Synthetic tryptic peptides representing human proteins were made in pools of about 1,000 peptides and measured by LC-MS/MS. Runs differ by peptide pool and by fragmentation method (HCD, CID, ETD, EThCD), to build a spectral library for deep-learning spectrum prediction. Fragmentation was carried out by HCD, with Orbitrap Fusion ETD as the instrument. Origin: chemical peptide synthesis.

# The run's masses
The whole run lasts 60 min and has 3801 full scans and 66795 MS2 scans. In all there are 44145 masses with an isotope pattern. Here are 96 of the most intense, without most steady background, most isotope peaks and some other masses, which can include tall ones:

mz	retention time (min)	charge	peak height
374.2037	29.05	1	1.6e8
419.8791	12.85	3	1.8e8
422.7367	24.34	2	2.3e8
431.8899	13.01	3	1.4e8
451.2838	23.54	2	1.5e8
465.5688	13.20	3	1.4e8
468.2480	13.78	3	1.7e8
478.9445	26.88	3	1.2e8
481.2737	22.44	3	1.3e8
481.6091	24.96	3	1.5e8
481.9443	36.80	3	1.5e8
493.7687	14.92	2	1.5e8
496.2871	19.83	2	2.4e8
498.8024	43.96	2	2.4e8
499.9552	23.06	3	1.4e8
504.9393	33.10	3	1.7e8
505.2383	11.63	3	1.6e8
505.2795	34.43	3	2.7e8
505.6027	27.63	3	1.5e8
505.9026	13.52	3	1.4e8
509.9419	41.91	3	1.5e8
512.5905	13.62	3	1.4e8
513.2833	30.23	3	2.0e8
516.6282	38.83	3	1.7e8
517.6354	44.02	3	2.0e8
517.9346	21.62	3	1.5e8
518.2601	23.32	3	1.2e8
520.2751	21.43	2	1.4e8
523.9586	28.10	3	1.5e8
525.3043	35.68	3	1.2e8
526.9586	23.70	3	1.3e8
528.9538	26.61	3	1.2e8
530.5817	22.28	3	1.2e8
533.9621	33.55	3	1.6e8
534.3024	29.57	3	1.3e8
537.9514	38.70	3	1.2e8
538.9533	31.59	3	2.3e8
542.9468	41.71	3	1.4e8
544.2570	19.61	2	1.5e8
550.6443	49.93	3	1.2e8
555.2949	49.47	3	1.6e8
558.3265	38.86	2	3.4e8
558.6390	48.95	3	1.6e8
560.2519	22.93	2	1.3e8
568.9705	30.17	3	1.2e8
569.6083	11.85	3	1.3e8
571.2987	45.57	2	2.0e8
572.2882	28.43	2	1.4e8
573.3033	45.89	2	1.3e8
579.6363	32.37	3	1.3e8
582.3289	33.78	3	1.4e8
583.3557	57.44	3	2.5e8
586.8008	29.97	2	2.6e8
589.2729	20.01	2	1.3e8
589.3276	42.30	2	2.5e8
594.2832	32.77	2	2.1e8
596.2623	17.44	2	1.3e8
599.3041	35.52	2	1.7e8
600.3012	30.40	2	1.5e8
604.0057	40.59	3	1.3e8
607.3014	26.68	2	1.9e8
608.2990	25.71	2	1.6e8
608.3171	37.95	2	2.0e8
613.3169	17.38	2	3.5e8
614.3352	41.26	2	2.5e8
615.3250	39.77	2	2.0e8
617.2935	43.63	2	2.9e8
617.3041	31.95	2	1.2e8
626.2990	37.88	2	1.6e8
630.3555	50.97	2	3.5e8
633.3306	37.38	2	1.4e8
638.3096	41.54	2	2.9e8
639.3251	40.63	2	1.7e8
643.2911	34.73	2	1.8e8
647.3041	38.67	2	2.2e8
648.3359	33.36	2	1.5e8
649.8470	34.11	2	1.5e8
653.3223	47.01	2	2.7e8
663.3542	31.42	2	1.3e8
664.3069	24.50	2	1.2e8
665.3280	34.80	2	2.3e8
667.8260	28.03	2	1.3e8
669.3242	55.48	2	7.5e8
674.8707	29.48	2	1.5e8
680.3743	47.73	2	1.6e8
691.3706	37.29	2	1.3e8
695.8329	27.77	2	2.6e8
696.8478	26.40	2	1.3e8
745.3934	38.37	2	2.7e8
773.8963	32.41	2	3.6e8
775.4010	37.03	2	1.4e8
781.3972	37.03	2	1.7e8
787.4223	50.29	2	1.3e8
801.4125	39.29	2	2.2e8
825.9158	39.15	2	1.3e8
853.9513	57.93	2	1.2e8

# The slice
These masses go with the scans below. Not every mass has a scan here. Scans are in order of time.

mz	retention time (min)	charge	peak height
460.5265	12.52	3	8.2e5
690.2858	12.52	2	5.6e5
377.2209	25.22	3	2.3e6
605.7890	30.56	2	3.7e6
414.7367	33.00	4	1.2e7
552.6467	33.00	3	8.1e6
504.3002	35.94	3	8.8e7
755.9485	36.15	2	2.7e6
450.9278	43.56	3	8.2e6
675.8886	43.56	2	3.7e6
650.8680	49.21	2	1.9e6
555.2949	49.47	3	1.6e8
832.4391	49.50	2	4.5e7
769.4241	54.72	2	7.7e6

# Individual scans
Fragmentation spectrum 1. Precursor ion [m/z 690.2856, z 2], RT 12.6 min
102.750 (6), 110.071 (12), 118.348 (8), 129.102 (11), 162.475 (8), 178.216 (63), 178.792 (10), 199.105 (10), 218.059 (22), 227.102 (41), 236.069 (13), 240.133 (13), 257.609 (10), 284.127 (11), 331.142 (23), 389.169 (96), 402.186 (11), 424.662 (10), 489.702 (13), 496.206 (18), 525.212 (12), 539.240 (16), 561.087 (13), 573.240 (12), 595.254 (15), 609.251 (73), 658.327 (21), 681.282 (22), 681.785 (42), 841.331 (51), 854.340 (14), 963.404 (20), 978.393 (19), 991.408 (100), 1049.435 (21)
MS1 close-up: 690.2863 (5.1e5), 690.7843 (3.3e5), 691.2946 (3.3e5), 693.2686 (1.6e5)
Identified fragments: imm H = 110.071, internal PE-CO = 199.105, b2 = 218.059, internal PE = 227.102, internal PEG = 284.127, b3 = 331.142, y4 = 389.169, b4 = 402.186, y9^2 = 489.702, b9^2 = 496.206, y10^2 = 525.212, b5 = 539.240, b11^2 = 609.251, precursor-H2O^2 = 681.282, precursor-NH3^2 = 681.785, y8 = 841.331, b8 = 854.340, a9 = 963.404, y9 = 978.393, b9 = 991.408, y10 = 1049.435
Hits:
1. GC(+57.02)LAHGEEHPEGS (99%)

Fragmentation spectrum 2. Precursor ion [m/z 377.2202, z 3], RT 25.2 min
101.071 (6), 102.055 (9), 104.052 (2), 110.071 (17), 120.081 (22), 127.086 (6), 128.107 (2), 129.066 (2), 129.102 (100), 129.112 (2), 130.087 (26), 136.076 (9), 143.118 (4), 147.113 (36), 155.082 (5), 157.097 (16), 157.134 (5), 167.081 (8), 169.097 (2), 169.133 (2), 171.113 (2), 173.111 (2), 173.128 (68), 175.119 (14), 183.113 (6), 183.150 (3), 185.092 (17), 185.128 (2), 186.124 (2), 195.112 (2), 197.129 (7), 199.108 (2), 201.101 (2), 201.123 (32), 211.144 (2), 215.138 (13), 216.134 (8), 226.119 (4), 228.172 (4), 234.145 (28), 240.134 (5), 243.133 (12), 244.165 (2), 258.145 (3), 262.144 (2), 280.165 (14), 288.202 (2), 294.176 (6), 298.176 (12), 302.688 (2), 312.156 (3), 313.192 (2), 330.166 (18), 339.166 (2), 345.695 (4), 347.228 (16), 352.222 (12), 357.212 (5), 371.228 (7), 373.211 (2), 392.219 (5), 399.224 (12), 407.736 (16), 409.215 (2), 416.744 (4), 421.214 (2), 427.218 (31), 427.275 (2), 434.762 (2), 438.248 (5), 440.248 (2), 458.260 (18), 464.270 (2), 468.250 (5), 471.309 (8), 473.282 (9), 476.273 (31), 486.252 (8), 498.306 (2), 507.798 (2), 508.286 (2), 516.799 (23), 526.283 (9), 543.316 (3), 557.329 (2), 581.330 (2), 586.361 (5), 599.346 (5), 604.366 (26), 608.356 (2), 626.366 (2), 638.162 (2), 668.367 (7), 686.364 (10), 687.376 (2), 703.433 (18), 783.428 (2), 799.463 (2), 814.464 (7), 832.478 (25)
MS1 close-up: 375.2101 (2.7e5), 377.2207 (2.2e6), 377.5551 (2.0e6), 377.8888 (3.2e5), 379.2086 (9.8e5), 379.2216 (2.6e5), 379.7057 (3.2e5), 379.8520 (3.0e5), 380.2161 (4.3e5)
Identified fragments: imm E = 102.055, y1-H2O = 129.102, y1-NH3 = 130.087, y1 = 147.113, a2 = 157.097, b2-H2O = 167.081, internal SL-CO = 173.128, internal SL-H2O = 183.113, b2 = 185.092, internal SL = 201.123, internal LE-CO = 215.138, y2-H2O = 216.134, internal VK = 228.172, y2 = 234.145, internal KE-H2O = 240.134, internal LE = 243.133, internal KE = 258.145, b3-H2O = 280.165, y5-NH3^2 = 294.176, b3 = 298.176, y5^2 = 302.688, internal SLE-H2O = 312.156, internal SLE = 330.166, y3 = 347.228, y6^2 = 352.222, internal EVK = 357.212, internal KEL = 371.228, b7^2 = 392.219, a4 = 399.224, y7-H2O^2 = 407.736, b4-H2O = 409.215, y7^2 = 416.744, b4 = 427.218, b8-NH3^2 = 440.248, y4-H2O = 458.260, y8^2 = 473.282, y4 = 476.273, internal EVKE = 486.252, y9-H2O^2 = 507.798, y9^2 = 516.799, b5 = 526.283, y5-H2O = 586.361, y5 = 604.366, y6 = 703.433, b7 = 783.428, y7-H2O = 814.464, y7 = 832.478
Hits:
1. PSLEVKELSK (99%)

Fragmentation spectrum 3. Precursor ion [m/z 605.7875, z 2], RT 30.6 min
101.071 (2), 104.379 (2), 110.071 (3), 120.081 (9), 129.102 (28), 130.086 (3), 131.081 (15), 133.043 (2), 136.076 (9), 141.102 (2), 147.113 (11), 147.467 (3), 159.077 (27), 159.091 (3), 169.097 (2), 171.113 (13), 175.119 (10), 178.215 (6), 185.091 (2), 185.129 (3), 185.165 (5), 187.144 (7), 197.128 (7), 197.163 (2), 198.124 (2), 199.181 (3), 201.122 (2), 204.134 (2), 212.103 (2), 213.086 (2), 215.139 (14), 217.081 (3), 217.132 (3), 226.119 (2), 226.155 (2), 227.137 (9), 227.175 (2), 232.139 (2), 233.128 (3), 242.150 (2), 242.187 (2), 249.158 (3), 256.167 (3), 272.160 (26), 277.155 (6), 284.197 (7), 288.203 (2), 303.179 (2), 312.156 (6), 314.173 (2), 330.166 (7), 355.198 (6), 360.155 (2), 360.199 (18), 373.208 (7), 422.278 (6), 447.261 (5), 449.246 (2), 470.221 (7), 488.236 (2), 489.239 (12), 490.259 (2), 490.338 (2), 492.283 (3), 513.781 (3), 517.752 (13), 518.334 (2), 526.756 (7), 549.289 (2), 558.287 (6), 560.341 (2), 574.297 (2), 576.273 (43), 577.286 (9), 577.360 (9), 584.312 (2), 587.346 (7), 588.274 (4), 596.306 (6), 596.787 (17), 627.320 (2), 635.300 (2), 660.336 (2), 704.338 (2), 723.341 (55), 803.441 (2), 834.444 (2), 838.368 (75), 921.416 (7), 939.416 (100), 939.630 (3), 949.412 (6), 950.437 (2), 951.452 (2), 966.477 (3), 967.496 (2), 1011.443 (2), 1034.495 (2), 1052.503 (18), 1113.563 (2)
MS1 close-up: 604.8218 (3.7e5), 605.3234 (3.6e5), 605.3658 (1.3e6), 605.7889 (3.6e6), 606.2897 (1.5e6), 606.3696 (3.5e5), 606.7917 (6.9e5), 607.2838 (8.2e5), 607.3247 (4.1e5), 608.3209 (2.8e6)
Identified fragments: imm F = 120.081, a2 = 131.081, b2 = 159.077, y1 = 175.119, internal AL = 185.129, internal LT-CO = 187.144, internal LT-H2O = 197.128, internal LT = 215.139, internal TD = 217.081, y2 = 232.139, b3 = 272.160, y3 = 303.179, internal LTD-H2O = 312.156, internal LTD = 330.166, b4-H2O = 355.198, y4 = 360.199, b4 = 373.208, b5 = 488.236, y5 = 489.239, y10-H2O^2 = 517.752, y10^2 = 526.756, y6 = 576.273, y6+i = 577.286, precursor-H2O^2 = 596.787, b6 = 635.300, y7 = 723.341, y8 = 838.368, y9-H2O = 921.416, y9 = 939.416, y10-H2O = 1034.495, y10 = 1052.503
Hits:
1. SALTDFSEGAGR (99%)

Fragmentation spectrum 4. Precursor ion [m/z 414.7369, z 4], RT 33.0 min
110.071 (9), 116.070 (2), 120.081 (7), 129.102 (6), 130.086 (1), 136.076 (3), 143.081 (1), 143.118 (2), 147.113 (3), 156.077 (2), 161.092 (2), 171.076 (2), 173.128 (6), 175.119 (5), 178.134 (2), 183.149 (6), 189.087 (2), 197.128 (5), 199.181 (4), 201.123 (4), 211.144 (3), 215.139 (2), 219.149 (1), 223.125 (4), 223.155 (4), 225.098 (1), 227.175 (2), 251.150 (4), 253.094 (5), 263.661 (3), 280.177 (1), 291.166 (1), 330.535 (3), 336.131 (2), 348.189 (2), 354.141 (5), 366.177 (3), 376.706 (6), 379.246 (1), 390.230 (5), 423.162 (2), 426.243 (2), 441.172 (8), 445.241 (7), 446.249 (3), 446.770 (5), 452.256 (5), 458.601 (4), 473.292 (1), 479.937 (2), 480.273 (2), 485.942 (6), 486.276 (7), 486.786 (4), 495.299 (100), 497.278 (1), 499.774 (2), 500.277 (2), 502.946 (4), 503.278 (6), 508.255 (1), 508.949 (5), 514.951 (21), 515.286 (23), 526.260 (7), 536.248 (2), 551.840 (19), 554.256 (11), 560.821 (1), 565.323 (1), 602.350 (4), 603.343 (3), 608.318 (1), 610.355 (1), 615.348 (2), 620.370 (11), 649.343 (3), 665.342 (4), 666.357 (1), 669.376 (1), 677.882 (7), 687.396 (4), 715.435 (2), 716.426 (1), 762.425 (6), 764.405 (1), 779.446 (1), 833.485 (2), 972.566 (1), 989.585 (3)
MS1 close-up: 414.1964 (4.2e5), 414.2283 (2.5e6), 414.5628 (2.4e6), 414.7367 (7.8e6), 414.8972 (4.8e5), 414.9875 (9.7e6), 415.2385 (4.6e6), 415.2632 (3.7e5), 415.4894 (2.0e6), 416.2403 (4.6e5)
Identified fragments: imm H = 110.071, imm Y = 136.076, internal ST-CO = 161.092, internal ST-H2O = 171.076, a2 = 173.128, y1 = 175.119, internal IP-CO = 183.149, internal ST = 189.087, internal IL-CO = 199.181, b2 = 201.123, internal IP = 211.144, internal HI-CO = 223.155, internal DH-CO = 225.098, internal IL = 227.175, internal HI = 251.150, internal DH = 253.094, y8^3 = 330.535, internal TDH-H2O = 336.131, internal TDH = 354.141, internal DHI = 366.177, y6^2 = 390.230, internal STDH = 441.172, y7^2 = 446.770, y11^3 = 452.256, y12^3 = 485.942, y4-NH3 = 486.276, b9-H2O^2 = 486.786, y8^2 = 495.299, y13^3 = 514.951, y13^3+i = 515.286, a5 = 526.260, b5-H2O = 536.248, y9^2 = 551.840, b5 = 554.256, y10^2 = 620.370, y11-NH3^2 = 669.376, y11^2 = 677.882, y6-NH3 = 762.425, y6 = 779.446, y8 = 989.585
Hits:
1. LSTDHIPILYRTAR (99%)
Looks chimeric with: ELFVHGLPGSGK, charge 3, m/z 414.23; its peaks: y1 = 147.113, y3 = 291.166, y4 = 348.189, y5 = 445.241, y7 = 615.348

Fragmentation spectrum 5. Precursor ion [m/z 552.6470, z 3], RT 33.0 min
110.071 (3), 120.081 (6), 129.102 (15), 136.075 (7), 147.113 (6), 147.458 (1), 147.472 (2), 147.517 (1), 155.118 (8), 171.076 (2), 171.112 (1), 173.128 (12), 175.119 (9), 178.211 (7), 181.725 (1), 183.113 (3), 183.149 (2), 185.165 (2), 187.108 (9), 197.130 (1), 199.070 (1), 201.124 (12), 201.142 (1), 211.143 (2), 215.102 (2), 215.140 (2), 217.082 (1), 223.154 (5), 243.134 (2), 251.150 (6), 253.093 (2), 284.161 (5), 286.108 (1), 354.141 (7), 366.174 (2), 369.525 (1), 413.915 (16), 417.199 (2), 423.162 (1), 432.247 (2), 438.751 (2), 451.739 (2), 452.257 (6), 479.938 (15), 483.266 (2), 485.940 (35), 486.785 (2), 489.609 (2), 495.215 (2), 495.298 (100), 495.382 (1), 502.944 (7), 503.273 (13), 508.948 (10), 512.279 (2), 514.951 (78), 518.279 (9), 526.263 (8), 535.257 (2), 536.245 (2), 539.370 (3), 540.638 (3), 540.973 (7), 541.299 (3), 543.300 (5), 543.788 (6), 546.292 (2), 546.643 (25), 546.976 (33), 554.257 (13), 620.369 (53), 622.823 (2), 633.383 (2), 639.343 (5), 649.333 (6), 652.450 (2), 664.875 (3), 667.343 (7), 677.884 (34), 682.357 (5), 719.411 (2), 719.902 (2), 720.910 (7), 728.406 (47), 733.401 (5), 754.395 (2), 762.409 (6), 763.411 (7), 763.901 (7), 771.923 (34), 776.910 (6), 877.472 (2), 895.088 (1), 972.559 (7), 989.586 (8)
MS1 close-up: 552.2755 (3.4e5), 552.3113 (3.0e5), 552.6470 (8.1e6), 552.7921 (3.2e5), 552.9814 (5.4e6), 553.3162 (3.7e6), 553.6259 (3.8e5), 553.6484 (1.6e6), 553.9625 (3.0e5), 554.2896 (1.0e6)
Same neutral mass as scan 4, in a different charge state and at about the same time. Shared peaks include scan 4's y1, y8, y8^2, y10^2, y11^2, y11^3, y12^3 and y13^3.
Identified fragments: imm H = 110.071, imm Y = 136.075, a2 = 173.128, y1 = 175.119, b2-H2O = 183.113, internal IP-CO = 183.149, internal TD-H2O = 199.070, b2 = 201.124, internal IP = 211.143, internal TD = 217.082, internal HI-CO = 223.154, internal HI = 251.150, internal DH = 253.093, b3-H2O = 284.161, internal TDH = 354.141, internal DHI = 366.174, b4 = 417.199, y11^3 = 452.257, y12^3 = 485.940, b9-H2O^2 = 486.785, y8^2 = 495.298, y13^3 = 514.951, a5 = 526.263, b5-H2O = 536.245, precursor-H2O^3 = 546.643, precursor-NH3^3 = 546.976, b5 = 554.257, y10^2 = 620.369, a6 = 639.343, b6-H2O = 649.333, b6 = 667.343, y11^2 = 677.884, y12-H2O^2 = 719.411, y12-NH3^2 = 719.902, y12^2 = 728.406, y13-NH3^2 = 763.411, y13-NH3^2+i = 763.901, y13^2 = 771.923, b8 = 877.472, b9-H2O = 972.559, y8 = 989.586
Hits:
1. LSTDHIPILYRTAR (99%)

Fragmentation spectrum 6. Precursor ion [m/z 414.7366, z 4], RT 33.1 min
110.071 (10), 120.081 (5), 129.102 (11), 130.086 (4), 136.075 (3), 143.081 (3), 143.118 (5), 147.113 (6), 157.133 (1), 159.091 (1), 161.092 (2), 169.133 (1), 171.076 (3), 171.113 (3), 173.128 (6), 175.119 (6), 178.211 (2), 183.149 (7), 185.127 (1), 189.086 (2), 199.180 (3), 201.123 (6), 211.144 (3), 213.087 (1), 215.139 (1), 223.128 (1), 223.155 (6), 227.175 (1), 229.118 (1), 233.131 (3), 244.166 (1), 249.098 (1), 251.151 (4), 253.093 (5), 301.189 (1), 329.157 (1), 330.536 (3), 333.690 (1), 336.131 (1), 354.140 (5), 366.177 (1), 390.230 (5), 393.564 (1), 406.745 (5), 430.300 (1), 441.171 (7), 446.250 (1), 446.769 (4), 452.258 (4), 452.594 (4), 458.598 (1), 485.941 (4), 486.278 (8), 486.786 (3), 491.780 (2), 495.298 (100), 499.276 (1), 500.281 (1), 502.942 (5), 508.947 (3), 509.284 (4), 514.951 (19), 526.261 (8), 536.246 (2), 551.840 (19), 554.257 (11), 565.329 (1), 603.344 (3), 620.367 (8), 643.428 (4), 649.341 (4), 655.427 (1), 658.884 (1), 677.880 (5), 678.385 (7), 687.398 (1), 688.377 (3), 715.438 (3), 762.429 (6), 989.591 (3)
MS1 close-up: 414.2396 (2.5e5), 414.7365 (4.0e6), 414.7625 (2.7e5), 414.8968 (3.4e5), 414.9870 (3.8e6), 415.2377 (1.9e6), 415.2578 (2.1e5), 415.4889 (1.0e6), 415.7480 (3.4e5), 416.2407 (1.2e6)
The same precursor as scan 4 and at about the same time. Shared peaks include scan 4's y8^2, y8^3, y9^2, y10^2, y11^2, y11^3, y12^3 and y13^3.
Identified fragments: imm H = 110.071, imm Y = 136.075, internal ST-CO = 161.092, internal ST-H2O = 171.076, a2 = 173.128, y1 = 175.119, internal IP-CO = 183.149, internal ST = 189.086, internal IL-CO = 199.180, b2 = 201.123, internal IP = 211.144, internal HI-CO = 223.155, internal IL = 227.175, internal HI = 251.151, internal DH = 253.093, y8^3 = 330.536, y5^2 = 333.690, internal TDH-H2O = 336.131, internal TDH = 354.140, internal DHI = 366.177, y6^2 = 390.230, internal STDH = 441.171, y7^2 = 446.769, y11^3 = 452.258, y11^3+i = 452.594, y12^3 = 485.941, y4-NH3 = 486.278, y8^2 = 495.298, y13^3 = 514.951, a5 = 526.261, b5-H2O = 536.246, y9^2 = 551.840, b5 = 554.257, y10^2 = 620.367, y11^2 = 677.880, y11^2+i = 678.385, y6-NH3 = 762.429, y8 = 989.591
Hits:
1. LSTDHIPILYRTAR (99%)

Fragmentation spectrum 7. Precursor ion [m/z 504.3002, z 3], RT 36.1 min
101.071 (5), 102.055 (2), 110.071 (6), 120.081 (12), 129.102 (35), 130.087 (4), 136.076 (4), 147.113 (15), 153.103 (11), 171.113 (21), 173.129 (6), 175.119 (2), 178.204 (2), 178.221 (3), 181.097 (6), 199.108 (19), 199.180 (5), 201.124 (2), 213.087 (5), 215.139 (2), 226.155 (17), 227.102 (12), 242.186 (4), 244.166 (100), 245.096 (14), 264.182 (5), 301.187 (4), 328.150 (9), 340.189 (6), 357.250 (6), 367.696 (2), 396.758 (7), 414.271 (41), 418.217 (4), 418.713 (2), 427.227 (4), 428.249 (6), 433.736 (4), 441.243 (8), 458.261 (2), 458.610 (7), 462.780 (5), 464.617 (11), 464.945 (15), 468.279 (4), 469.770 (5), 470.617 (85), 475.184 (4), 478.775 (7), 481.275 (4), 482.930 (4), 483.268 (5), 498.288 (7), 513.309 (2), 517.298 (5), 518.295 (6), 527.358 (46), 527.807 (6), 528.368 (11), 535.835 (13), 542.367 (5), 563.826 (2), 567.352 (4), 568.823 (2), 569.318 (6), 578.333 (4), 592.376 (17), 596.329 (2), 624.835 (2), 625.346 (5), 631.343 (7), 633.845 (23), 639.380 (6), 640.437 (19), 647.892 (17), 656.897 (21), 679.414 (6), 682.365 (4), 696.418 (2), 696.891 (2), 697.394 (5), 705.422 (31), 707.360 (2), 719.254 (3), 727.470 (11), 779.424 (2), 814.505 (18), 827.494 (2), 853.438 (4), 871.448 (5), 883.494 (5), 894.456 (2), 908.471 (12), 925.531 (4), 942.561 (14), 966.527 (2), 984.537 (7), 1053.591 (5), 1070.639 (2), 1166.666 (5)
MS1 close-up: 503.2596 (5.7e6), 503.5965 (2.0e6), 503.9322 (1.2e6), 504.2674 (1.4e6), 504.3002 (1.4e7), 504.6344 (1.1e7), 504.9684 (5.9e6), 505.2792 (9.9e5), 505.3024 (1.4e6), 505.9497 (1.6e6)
Identified fragments: imm Q = 101.071, imm E = 102.055, y1-H2O = 129.102, y1-NH3 = 130.087, y1 = 147.113, a2 = 171.113, internal SL-CO = 173.129, b2-H2O = 181.097, b2 = 199.108, internal SL = 201.124, y2-H2O = 226.155, internal PE = 227.102, internal LK = 242.186, y2 = 244.166, y5^2 = 264.182, b3 = 328.150, b6-H2O^2 = 340.189, y3 = 357.250, y4 = 414.271, b8-H2O^2 = 427.227, y9-H2O^2 = 462.780, internal PELK = 468.279, y13^3 = 470.617, precursor-H2O^3 = 498.288, y5 = 527.358, y5+i = 528.368, y10^2 = 535.835, b11-H2O^2 = 568.823, y11^2 = 592.376, y6 = 640.437, y12-H2O^2 = 647.892, y12^2 = 656.897, y13-H2O^2 = 696.418, b6 = 697.394, y13^2 = 705.422, y7 = 727.470, y8 = 814.505, b8-H2O = 853.438, b8 = 871.448, y9-NH3 = 925.531, y9 = 942.561, b9-H2O = 966.527, b9 = 984.537
Hits:
1. TPELKQSSLLGLPK (99%)

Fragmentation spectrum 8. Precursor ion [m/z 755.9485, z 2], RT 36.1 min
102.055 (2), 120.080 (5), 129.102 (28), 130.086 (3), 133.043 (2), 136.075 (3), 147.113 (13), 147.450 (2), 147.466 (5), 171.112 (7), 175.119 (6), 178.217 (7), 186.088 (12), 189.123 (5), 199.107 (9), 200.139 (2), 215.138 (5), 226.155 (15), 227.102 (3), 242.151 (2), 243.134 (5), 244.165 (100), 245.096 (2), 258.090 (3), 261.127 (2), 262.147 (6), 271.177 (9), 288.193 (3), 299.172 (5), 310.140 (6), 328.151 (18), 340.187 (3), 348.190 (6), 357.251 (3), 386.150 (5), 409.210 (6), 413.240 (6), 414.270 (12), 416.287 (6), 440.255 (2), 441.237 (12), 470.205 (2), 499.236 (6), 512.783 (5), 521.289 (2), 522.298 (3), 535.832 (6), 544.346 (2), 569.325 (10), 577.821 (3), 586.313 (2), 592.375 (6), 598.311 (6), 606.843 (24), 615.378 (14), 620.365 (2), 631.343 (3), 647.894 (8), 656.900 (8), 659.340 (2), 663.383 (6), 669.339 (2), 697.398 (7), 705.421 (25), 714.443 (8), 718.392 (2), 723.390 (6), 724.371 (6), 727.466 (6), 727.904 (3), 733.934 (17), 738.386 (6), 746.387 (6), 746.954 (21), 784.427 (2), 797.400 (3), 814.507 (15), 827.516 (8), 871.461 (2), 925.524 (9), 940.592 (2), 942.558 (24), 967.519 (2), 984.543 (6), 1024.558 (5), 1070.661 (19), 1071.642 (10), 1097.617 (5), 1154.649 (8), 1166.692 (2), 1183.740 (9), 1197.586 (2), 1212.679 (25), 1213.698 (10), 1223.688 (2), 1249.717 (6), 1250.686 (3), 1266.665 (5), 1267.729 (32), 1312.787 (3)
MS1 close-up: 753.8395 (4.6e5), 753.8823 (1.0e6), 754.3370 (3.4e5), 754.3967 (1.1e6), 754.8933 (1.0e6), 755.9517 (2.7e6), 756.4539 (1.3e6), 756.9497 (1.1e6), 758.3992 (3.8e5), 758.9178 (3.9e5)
Same neutral mass as scan 7, in a different charge state and at about the same time. The peaks in common include that scan's y4, y7, y8, y9, y10^2, y11^2, y12^2 and y13^2.
Identified fragments: imm E = 102.055, y1-H2O = 129.102, y1-NH3 = 130.086, y1 = 147.113, a2 = 171.112, b2 = 199.107, internal EL-CO = 215.138, y2-H2O = 226.155, internal PE = 227.102, internal EL = 243.134, y2 = 244.165, b3-H2O = 310.140, b3 = 328.151, internal PEL = 340.187, y3 = 357.251, a4 = 413.240, y4 = 414.270, b4 = 441.237, y10^2 = 535.832, b5 = 569.325, b11^2 = 577.821, y11^2 = 592.375, y12-H2O^2 = 647.894, y12^2 = 656.900, b6 = 697.398, y13^2 = 705.421, y7 = 727.466, precursor-H2O^2 = 746.954, b7 = 784.427, y8 = 814.507, b8 = 871.461, y9-NH3 = 925.524, y9 = 942.558, b9-NH3 = 967.519, b9 = 984.543, y10 = 1070.661, b10 = 1097.617, b11 = 1154.649, y11-NH3 = 1166.692, y11 = 1183.740, b12-H2O = 1249.717, b12-NH3 = 1250.686, b12 = 1267.729, y12 = 1312.787
Hits:
1. TPELKQSSLLGLPK (99%)

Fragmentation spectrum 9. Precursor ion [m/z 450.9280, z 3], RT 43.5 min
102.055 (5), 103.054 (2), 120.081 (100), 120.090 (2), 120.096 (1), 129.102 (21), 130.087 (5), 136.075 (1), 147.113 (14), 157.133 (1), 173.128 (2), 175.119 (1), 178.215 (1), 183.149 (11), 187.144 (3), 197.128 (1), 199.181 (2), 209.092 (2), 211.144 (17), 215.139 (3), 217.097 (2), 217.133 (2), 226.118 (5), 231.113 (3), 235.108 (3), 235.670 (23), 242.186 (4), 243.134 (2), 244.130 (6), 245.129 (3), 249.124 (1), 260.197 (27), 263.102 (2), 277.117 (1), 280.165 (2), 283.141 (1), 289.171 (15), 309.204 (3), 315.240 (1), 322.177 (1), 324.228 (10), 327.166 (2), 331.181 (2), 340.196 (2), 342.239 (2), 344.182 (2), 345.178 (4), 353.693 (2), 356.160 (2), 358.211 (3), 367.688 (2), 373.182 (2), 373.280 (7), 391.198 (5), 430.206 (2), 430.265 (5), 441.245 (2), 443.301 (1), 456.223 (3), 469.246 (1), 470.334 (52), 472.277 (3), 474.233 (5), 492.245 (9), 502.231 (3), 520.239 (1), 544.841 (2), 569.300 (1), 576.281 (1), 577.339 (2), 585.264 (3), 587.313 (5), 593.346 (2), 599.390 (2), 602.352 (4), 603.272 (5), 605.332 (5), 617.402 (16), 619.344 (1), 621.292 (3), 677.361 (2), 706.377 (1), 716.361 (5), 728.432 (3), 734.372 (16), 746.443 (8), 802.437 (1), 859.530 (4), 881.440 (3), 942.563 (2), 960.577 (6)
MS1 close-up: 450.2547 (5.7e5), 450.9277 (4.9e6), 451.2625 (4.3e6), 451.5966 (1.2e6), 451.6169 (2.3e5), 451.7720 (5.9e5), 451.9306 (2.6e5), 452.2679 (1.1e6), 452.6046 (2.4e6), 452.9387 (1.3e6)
Identified fragments: imm E = 102.055, imm F = 120.081, y1-H2O = 129.102, y1-NH3 = 130.087, y1 = 147.113, internal PI-CO = 183.149, y3^2 = 187.144, internal TI-H2O = 197.128, internal PI = 211.144, internal TI = 215.139, internal FP-CO = 217.133, a2 = 235.108, y4^2 = 235.670, y2-H2O = 242.186, internal IE = 243.134, internal DK = 244.130, internal FP = 245.129, internal EF-CO = 249.124, y2 = 260.197, b2 = 263.102, internal EF = 277.117, y5^2 = 309.204, internal PIL = 324.228, internal DKT-H2O = 327.166, internal TIE = 344.182, internal DKT = 345.178, internal FPI = 358.211, b6^2 = 367.688, y3 = 373.280, b3 = 391.198, y7^2 = 430.265, y4 = 470.334, y8-NH3^2 = 472.277, b4-H2O = 474.233, b4 = 492.245, y9^2 = 544.841, a5 = 577.339, b5-H2O = 587.313, y10-H2O^2 = 593.346, y10^2 = 602.352, b5 = 605.332, y5 = 617.402, a6 = 706.377, b6-H2O = 716.361, y6-H2O = 728.432, b6 = 734.372, y6 = 746.443, y7 = 859.530, b7 = 881.440, y8-H2O = 942.563, y8 = 960.577
Hits:
1. FDKTIEFPILK (99%)

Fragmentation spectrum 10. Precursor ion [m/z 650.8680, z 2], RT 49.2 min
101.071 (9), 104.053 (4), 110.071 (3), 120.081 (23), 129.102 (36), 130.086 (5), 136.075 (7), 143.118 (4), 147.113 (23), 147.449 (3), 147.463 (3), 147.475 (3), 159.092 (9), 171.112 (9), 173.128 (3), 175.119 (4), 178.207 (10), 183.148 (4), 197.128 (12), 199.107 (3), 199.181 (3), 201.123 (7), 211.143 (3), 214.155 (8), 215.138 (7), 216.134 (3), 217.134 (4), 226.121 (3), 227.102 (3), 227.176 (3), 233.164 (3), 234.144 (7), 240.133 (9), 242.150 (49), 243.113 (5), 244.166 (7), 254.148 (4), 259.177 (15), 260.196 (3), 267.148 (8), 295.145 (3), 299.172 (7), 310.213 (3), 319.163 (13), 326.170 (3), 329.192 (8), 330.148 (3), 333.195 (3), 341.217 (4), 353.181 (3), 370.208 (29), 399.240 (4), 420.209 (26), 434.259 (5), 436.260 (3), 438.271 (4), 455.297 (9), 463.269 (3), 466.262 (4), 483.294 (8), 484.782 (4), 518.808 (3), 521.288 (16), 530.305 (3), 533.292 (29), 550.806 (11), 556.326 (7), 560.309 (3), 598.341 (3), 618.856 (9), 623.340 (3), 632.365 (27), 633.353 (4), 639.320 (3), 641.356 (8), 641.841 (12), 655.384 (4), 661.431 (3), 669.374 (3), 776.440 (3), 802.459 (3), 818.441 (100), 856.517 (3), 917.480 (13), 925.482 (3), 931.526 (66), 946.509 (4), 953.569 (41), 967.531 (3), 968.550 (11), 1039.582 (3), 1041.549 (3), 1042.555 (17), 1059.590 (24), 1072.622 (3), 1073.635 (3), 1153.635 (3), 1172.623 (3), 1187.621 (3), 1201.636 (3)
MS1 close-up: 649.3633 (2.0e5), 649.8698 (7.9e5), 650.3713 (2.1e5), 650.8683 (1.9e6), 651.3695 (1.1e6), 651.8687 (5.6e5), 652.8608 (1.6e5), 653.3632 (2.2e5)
Identified fragments: a2 = 101.071, y1-H2O = 129.102, y1-NH3 = 130.086, internal GI-CO = 143.118, y1 = 147.113, imm W = 159.092, internal GI = 171.112, internal LT-H2O = 197.128, a3 = 214.155, internal LT = 215.138, b3 = 242.150, internal GIQ = 299.172, y3 = 319.163, b4-NH3 = 353.181, b4 = 370.208, internal LWV = 399.240, y4 = 420.209, a5 = 455.297, y8^2 = 466.262, b5 = 483.294, y9-H2O^2 = 521.288, y9^2 = 530.305, y5 = 533.292, y6 = 632.365, b6 = 669.374, y7 = 818.441, y8 = 931.526, b10 = 1039.582, y9-NH3 = 1042.555, y9 = 1059.590
Hits:
1. AGIQLWVLTGDK (95%)

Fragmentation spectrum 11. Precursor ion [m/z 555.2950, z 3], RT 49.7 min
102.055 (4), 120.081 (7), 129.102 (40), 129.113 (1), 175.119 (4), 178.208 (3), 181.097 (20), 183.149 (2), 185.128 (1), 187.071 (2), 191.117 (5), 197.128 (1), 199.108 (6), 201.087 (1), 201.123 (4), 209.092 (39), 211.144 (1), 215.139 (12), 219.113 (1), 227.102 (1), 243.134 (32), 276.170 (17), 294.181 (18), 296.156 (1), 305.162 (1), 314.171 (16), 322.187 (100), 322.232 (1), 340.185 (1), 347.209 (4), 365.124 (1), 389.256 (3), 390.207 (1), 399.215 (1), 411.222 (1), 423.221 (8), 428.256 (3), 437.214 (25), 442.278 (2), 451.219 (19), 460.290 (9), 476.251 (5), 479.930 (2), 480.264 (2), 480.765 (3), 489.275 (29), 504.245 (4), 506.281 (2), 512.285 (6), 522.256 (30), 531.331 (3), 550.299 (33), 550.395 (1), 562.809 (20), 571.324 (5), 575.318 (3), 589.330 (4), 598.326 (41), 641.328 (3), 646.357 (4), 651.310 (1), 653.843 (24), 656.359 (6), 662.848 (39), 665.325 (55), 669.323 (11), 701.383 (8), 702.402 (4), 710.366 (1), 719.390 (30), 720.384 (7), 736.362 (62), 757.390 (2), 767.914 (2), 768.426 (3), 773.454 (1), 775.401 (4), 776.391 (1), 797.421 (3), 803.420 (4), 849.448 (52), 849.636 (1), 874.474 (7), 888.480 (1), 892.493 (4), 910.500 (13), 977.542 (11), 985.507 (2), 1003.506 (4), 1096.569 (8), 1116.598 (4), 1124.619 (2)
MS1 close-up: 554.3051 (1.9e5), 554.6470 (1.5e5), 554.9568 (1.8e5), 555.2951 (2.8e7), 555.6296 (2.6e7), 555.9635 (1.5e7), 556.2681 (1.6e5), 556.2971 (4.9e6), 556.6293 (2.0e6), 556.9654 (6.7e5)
Identified fragments: a1 = 102.055, imm F = 120.081, imm R = 129.113, y1 = 175.119, internal PL-CO = 183.149, internal LA = 185.128, internal AD = 187.071, a2 = 199.108, internal EA = 201.087, b2-H2O = 209.092, internal PL = 211.144, internal LE-CO = 215.139, y3^2 = 219.113, b2 = 227.102, internal LE = 243.134, internal FK = 276.170, internal LEA-H2O = 296.156, y2-NH3 = 305.162, internal LEA = 314.171, y2 = 322.187, b3 = 340.185, internal AFK = 347.209, internal FKL = 389.256, b7-H2O^2 = 399.215, internal PLEA = 411.222, internal KLAD = 428.256, y3 = 437.214, b4-H2O = 451.219, internal AFKL = 460.290, internal EAFK = 476.251, y12^3 = 479.930, y8-H2O^2 = 480.264, y8-NH3^2 = 480.765, y8^2 = 489.275, y13^3 = 512.285, b5-H2O = 522.256, y4 = 550.299, y9^2 = 562.809, y10^2 = 598.326, y11-H2O^2 = 653.843, y11^2 = 662.848, y5 = 665.325, b6-H2O = 669.323, y12^2 = 719.390, y6 = 736.362, y13^2 = 767.914, y13^2+i = 768.426, b7-H2O = 797.421, y7 = 849.448, b8-H2O = 910.500, y8 = 977.542, b10-H2O = 1096.569, y9 = 1124.619
Hits:
1. EPLEAFKLADLDFR (99%)

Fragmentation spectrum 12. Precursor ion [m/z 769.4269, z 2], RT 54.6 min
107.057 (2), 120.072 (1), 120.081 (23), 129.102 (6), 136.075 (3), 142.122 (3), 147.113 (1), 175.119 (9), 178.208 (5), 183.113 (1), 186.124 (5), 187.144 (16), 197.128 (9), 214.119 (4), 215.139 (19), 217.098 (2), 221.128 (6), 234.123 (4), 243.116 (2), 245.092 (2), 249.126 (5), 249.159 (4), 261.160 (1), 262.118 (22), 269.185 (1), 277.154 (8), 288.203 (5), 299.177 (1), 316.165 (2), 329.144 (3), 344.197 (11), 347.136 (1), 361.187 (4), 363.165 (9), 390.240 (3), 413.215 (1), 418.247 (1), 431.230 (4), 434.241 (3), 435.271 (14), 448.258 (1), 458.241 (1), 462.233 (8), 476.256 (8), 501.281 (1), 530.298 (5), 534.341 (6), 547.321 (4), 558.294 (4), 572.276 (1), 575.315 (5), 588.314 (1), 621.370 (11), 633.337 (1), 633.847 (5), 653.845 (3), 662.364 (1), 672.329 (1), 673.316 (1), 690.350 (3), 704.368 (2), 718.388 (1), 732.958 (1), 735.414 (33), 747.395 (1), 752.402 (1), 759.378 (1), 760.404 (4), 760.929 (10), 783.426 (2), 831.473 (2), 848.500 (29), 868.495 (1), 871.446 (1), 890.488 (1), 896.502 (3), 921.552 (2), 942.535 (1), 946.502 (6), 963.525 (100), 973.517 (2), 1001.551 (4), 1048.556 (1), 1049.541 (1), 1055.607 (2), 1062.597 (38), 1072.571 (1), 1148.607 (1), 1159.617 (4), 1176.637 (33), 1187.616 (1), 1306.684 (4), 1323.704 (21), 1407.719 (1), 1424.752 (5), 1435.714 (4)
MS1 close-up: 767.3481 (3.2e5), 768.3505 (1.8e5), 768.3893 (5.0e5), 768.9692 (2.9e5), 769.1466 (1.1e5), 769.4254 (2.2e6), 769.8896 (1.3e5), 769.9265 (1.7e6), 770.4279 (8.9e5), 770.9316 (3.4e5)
Identified fragments: imm F = 120.081, y1 = 175.119, internal NV-CO = 186.124, a2 = 187.144, b2-H2O = 197.128, internal NV = 214.119, b2 = 215.139, internal TF-CO = 221.128, internal FN-CO = 234.123, internal TF = 249.126, internal FL = 261.160, internal FN = 262.118, y2 = 288.203, internal NVD = 329.144, b3-H2O = 344.197, internal FNV = 361.187, internal TFN = 363.165, y3-NH3 = 418.247, y3 = 435.271, a4 = 448.258, b4-H2O = 458.241, internal TFNV = 462.233, b4 = 476.256, y4 = 534.341, a5 = 547.321, b5-NH3 = 558.294, b5 = 575.315, y5 = 621.370, y11-NH3^2 = 653.845, b6-H2O = 672.329, b6-NH3 = 673.316, b6 = 690.350, y12-NH3^2 = 704.368, y6-NH3 = 718.388, y6 = 735.414, y7-NH3 = 831.473, y7 = 848.500, y8-NH3 = 946.502, y8 = 963.525, y9 = 1062.597, y10-NH3 = 1159.617, y10 = 1176.637, y11-NH3 = 1306.684, y11 = 1323.704, y12-NH3 = 1407.719, y12 = 1424.752
Hits:
1. ITFNVDLNSVFLR (99%)

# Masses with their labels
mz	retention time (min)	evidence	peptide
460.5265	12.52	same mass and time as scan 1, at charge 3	GC(+57.02)LAHGEEHPEGS
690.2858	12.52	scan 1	GC(+57.02)LAHGEEHPEGS
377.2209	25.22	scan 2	PSLEVKELSK
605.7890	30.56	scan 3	SALTDFSEGAGR
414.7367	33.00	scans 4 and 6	LSTDHIPILYRTAR
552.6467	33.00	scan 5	LSTDHIPILYRTAR
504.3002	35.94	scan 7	TPELKQSSLLGLPK
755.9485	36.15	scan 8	TPELKQSSLLGLPK
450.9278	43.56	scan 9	FDKTIEFPILK
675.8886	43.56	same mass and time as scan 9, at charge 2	FDKTIEFPILK
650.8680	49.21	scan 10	AGIQLWVLTGDK
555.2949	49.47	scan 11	EPLEAFKLADLDFR
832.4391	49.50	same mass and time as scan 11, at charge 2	EPLEAFKLADLDFR
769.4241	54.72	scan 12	ITFNVDLNSVFLR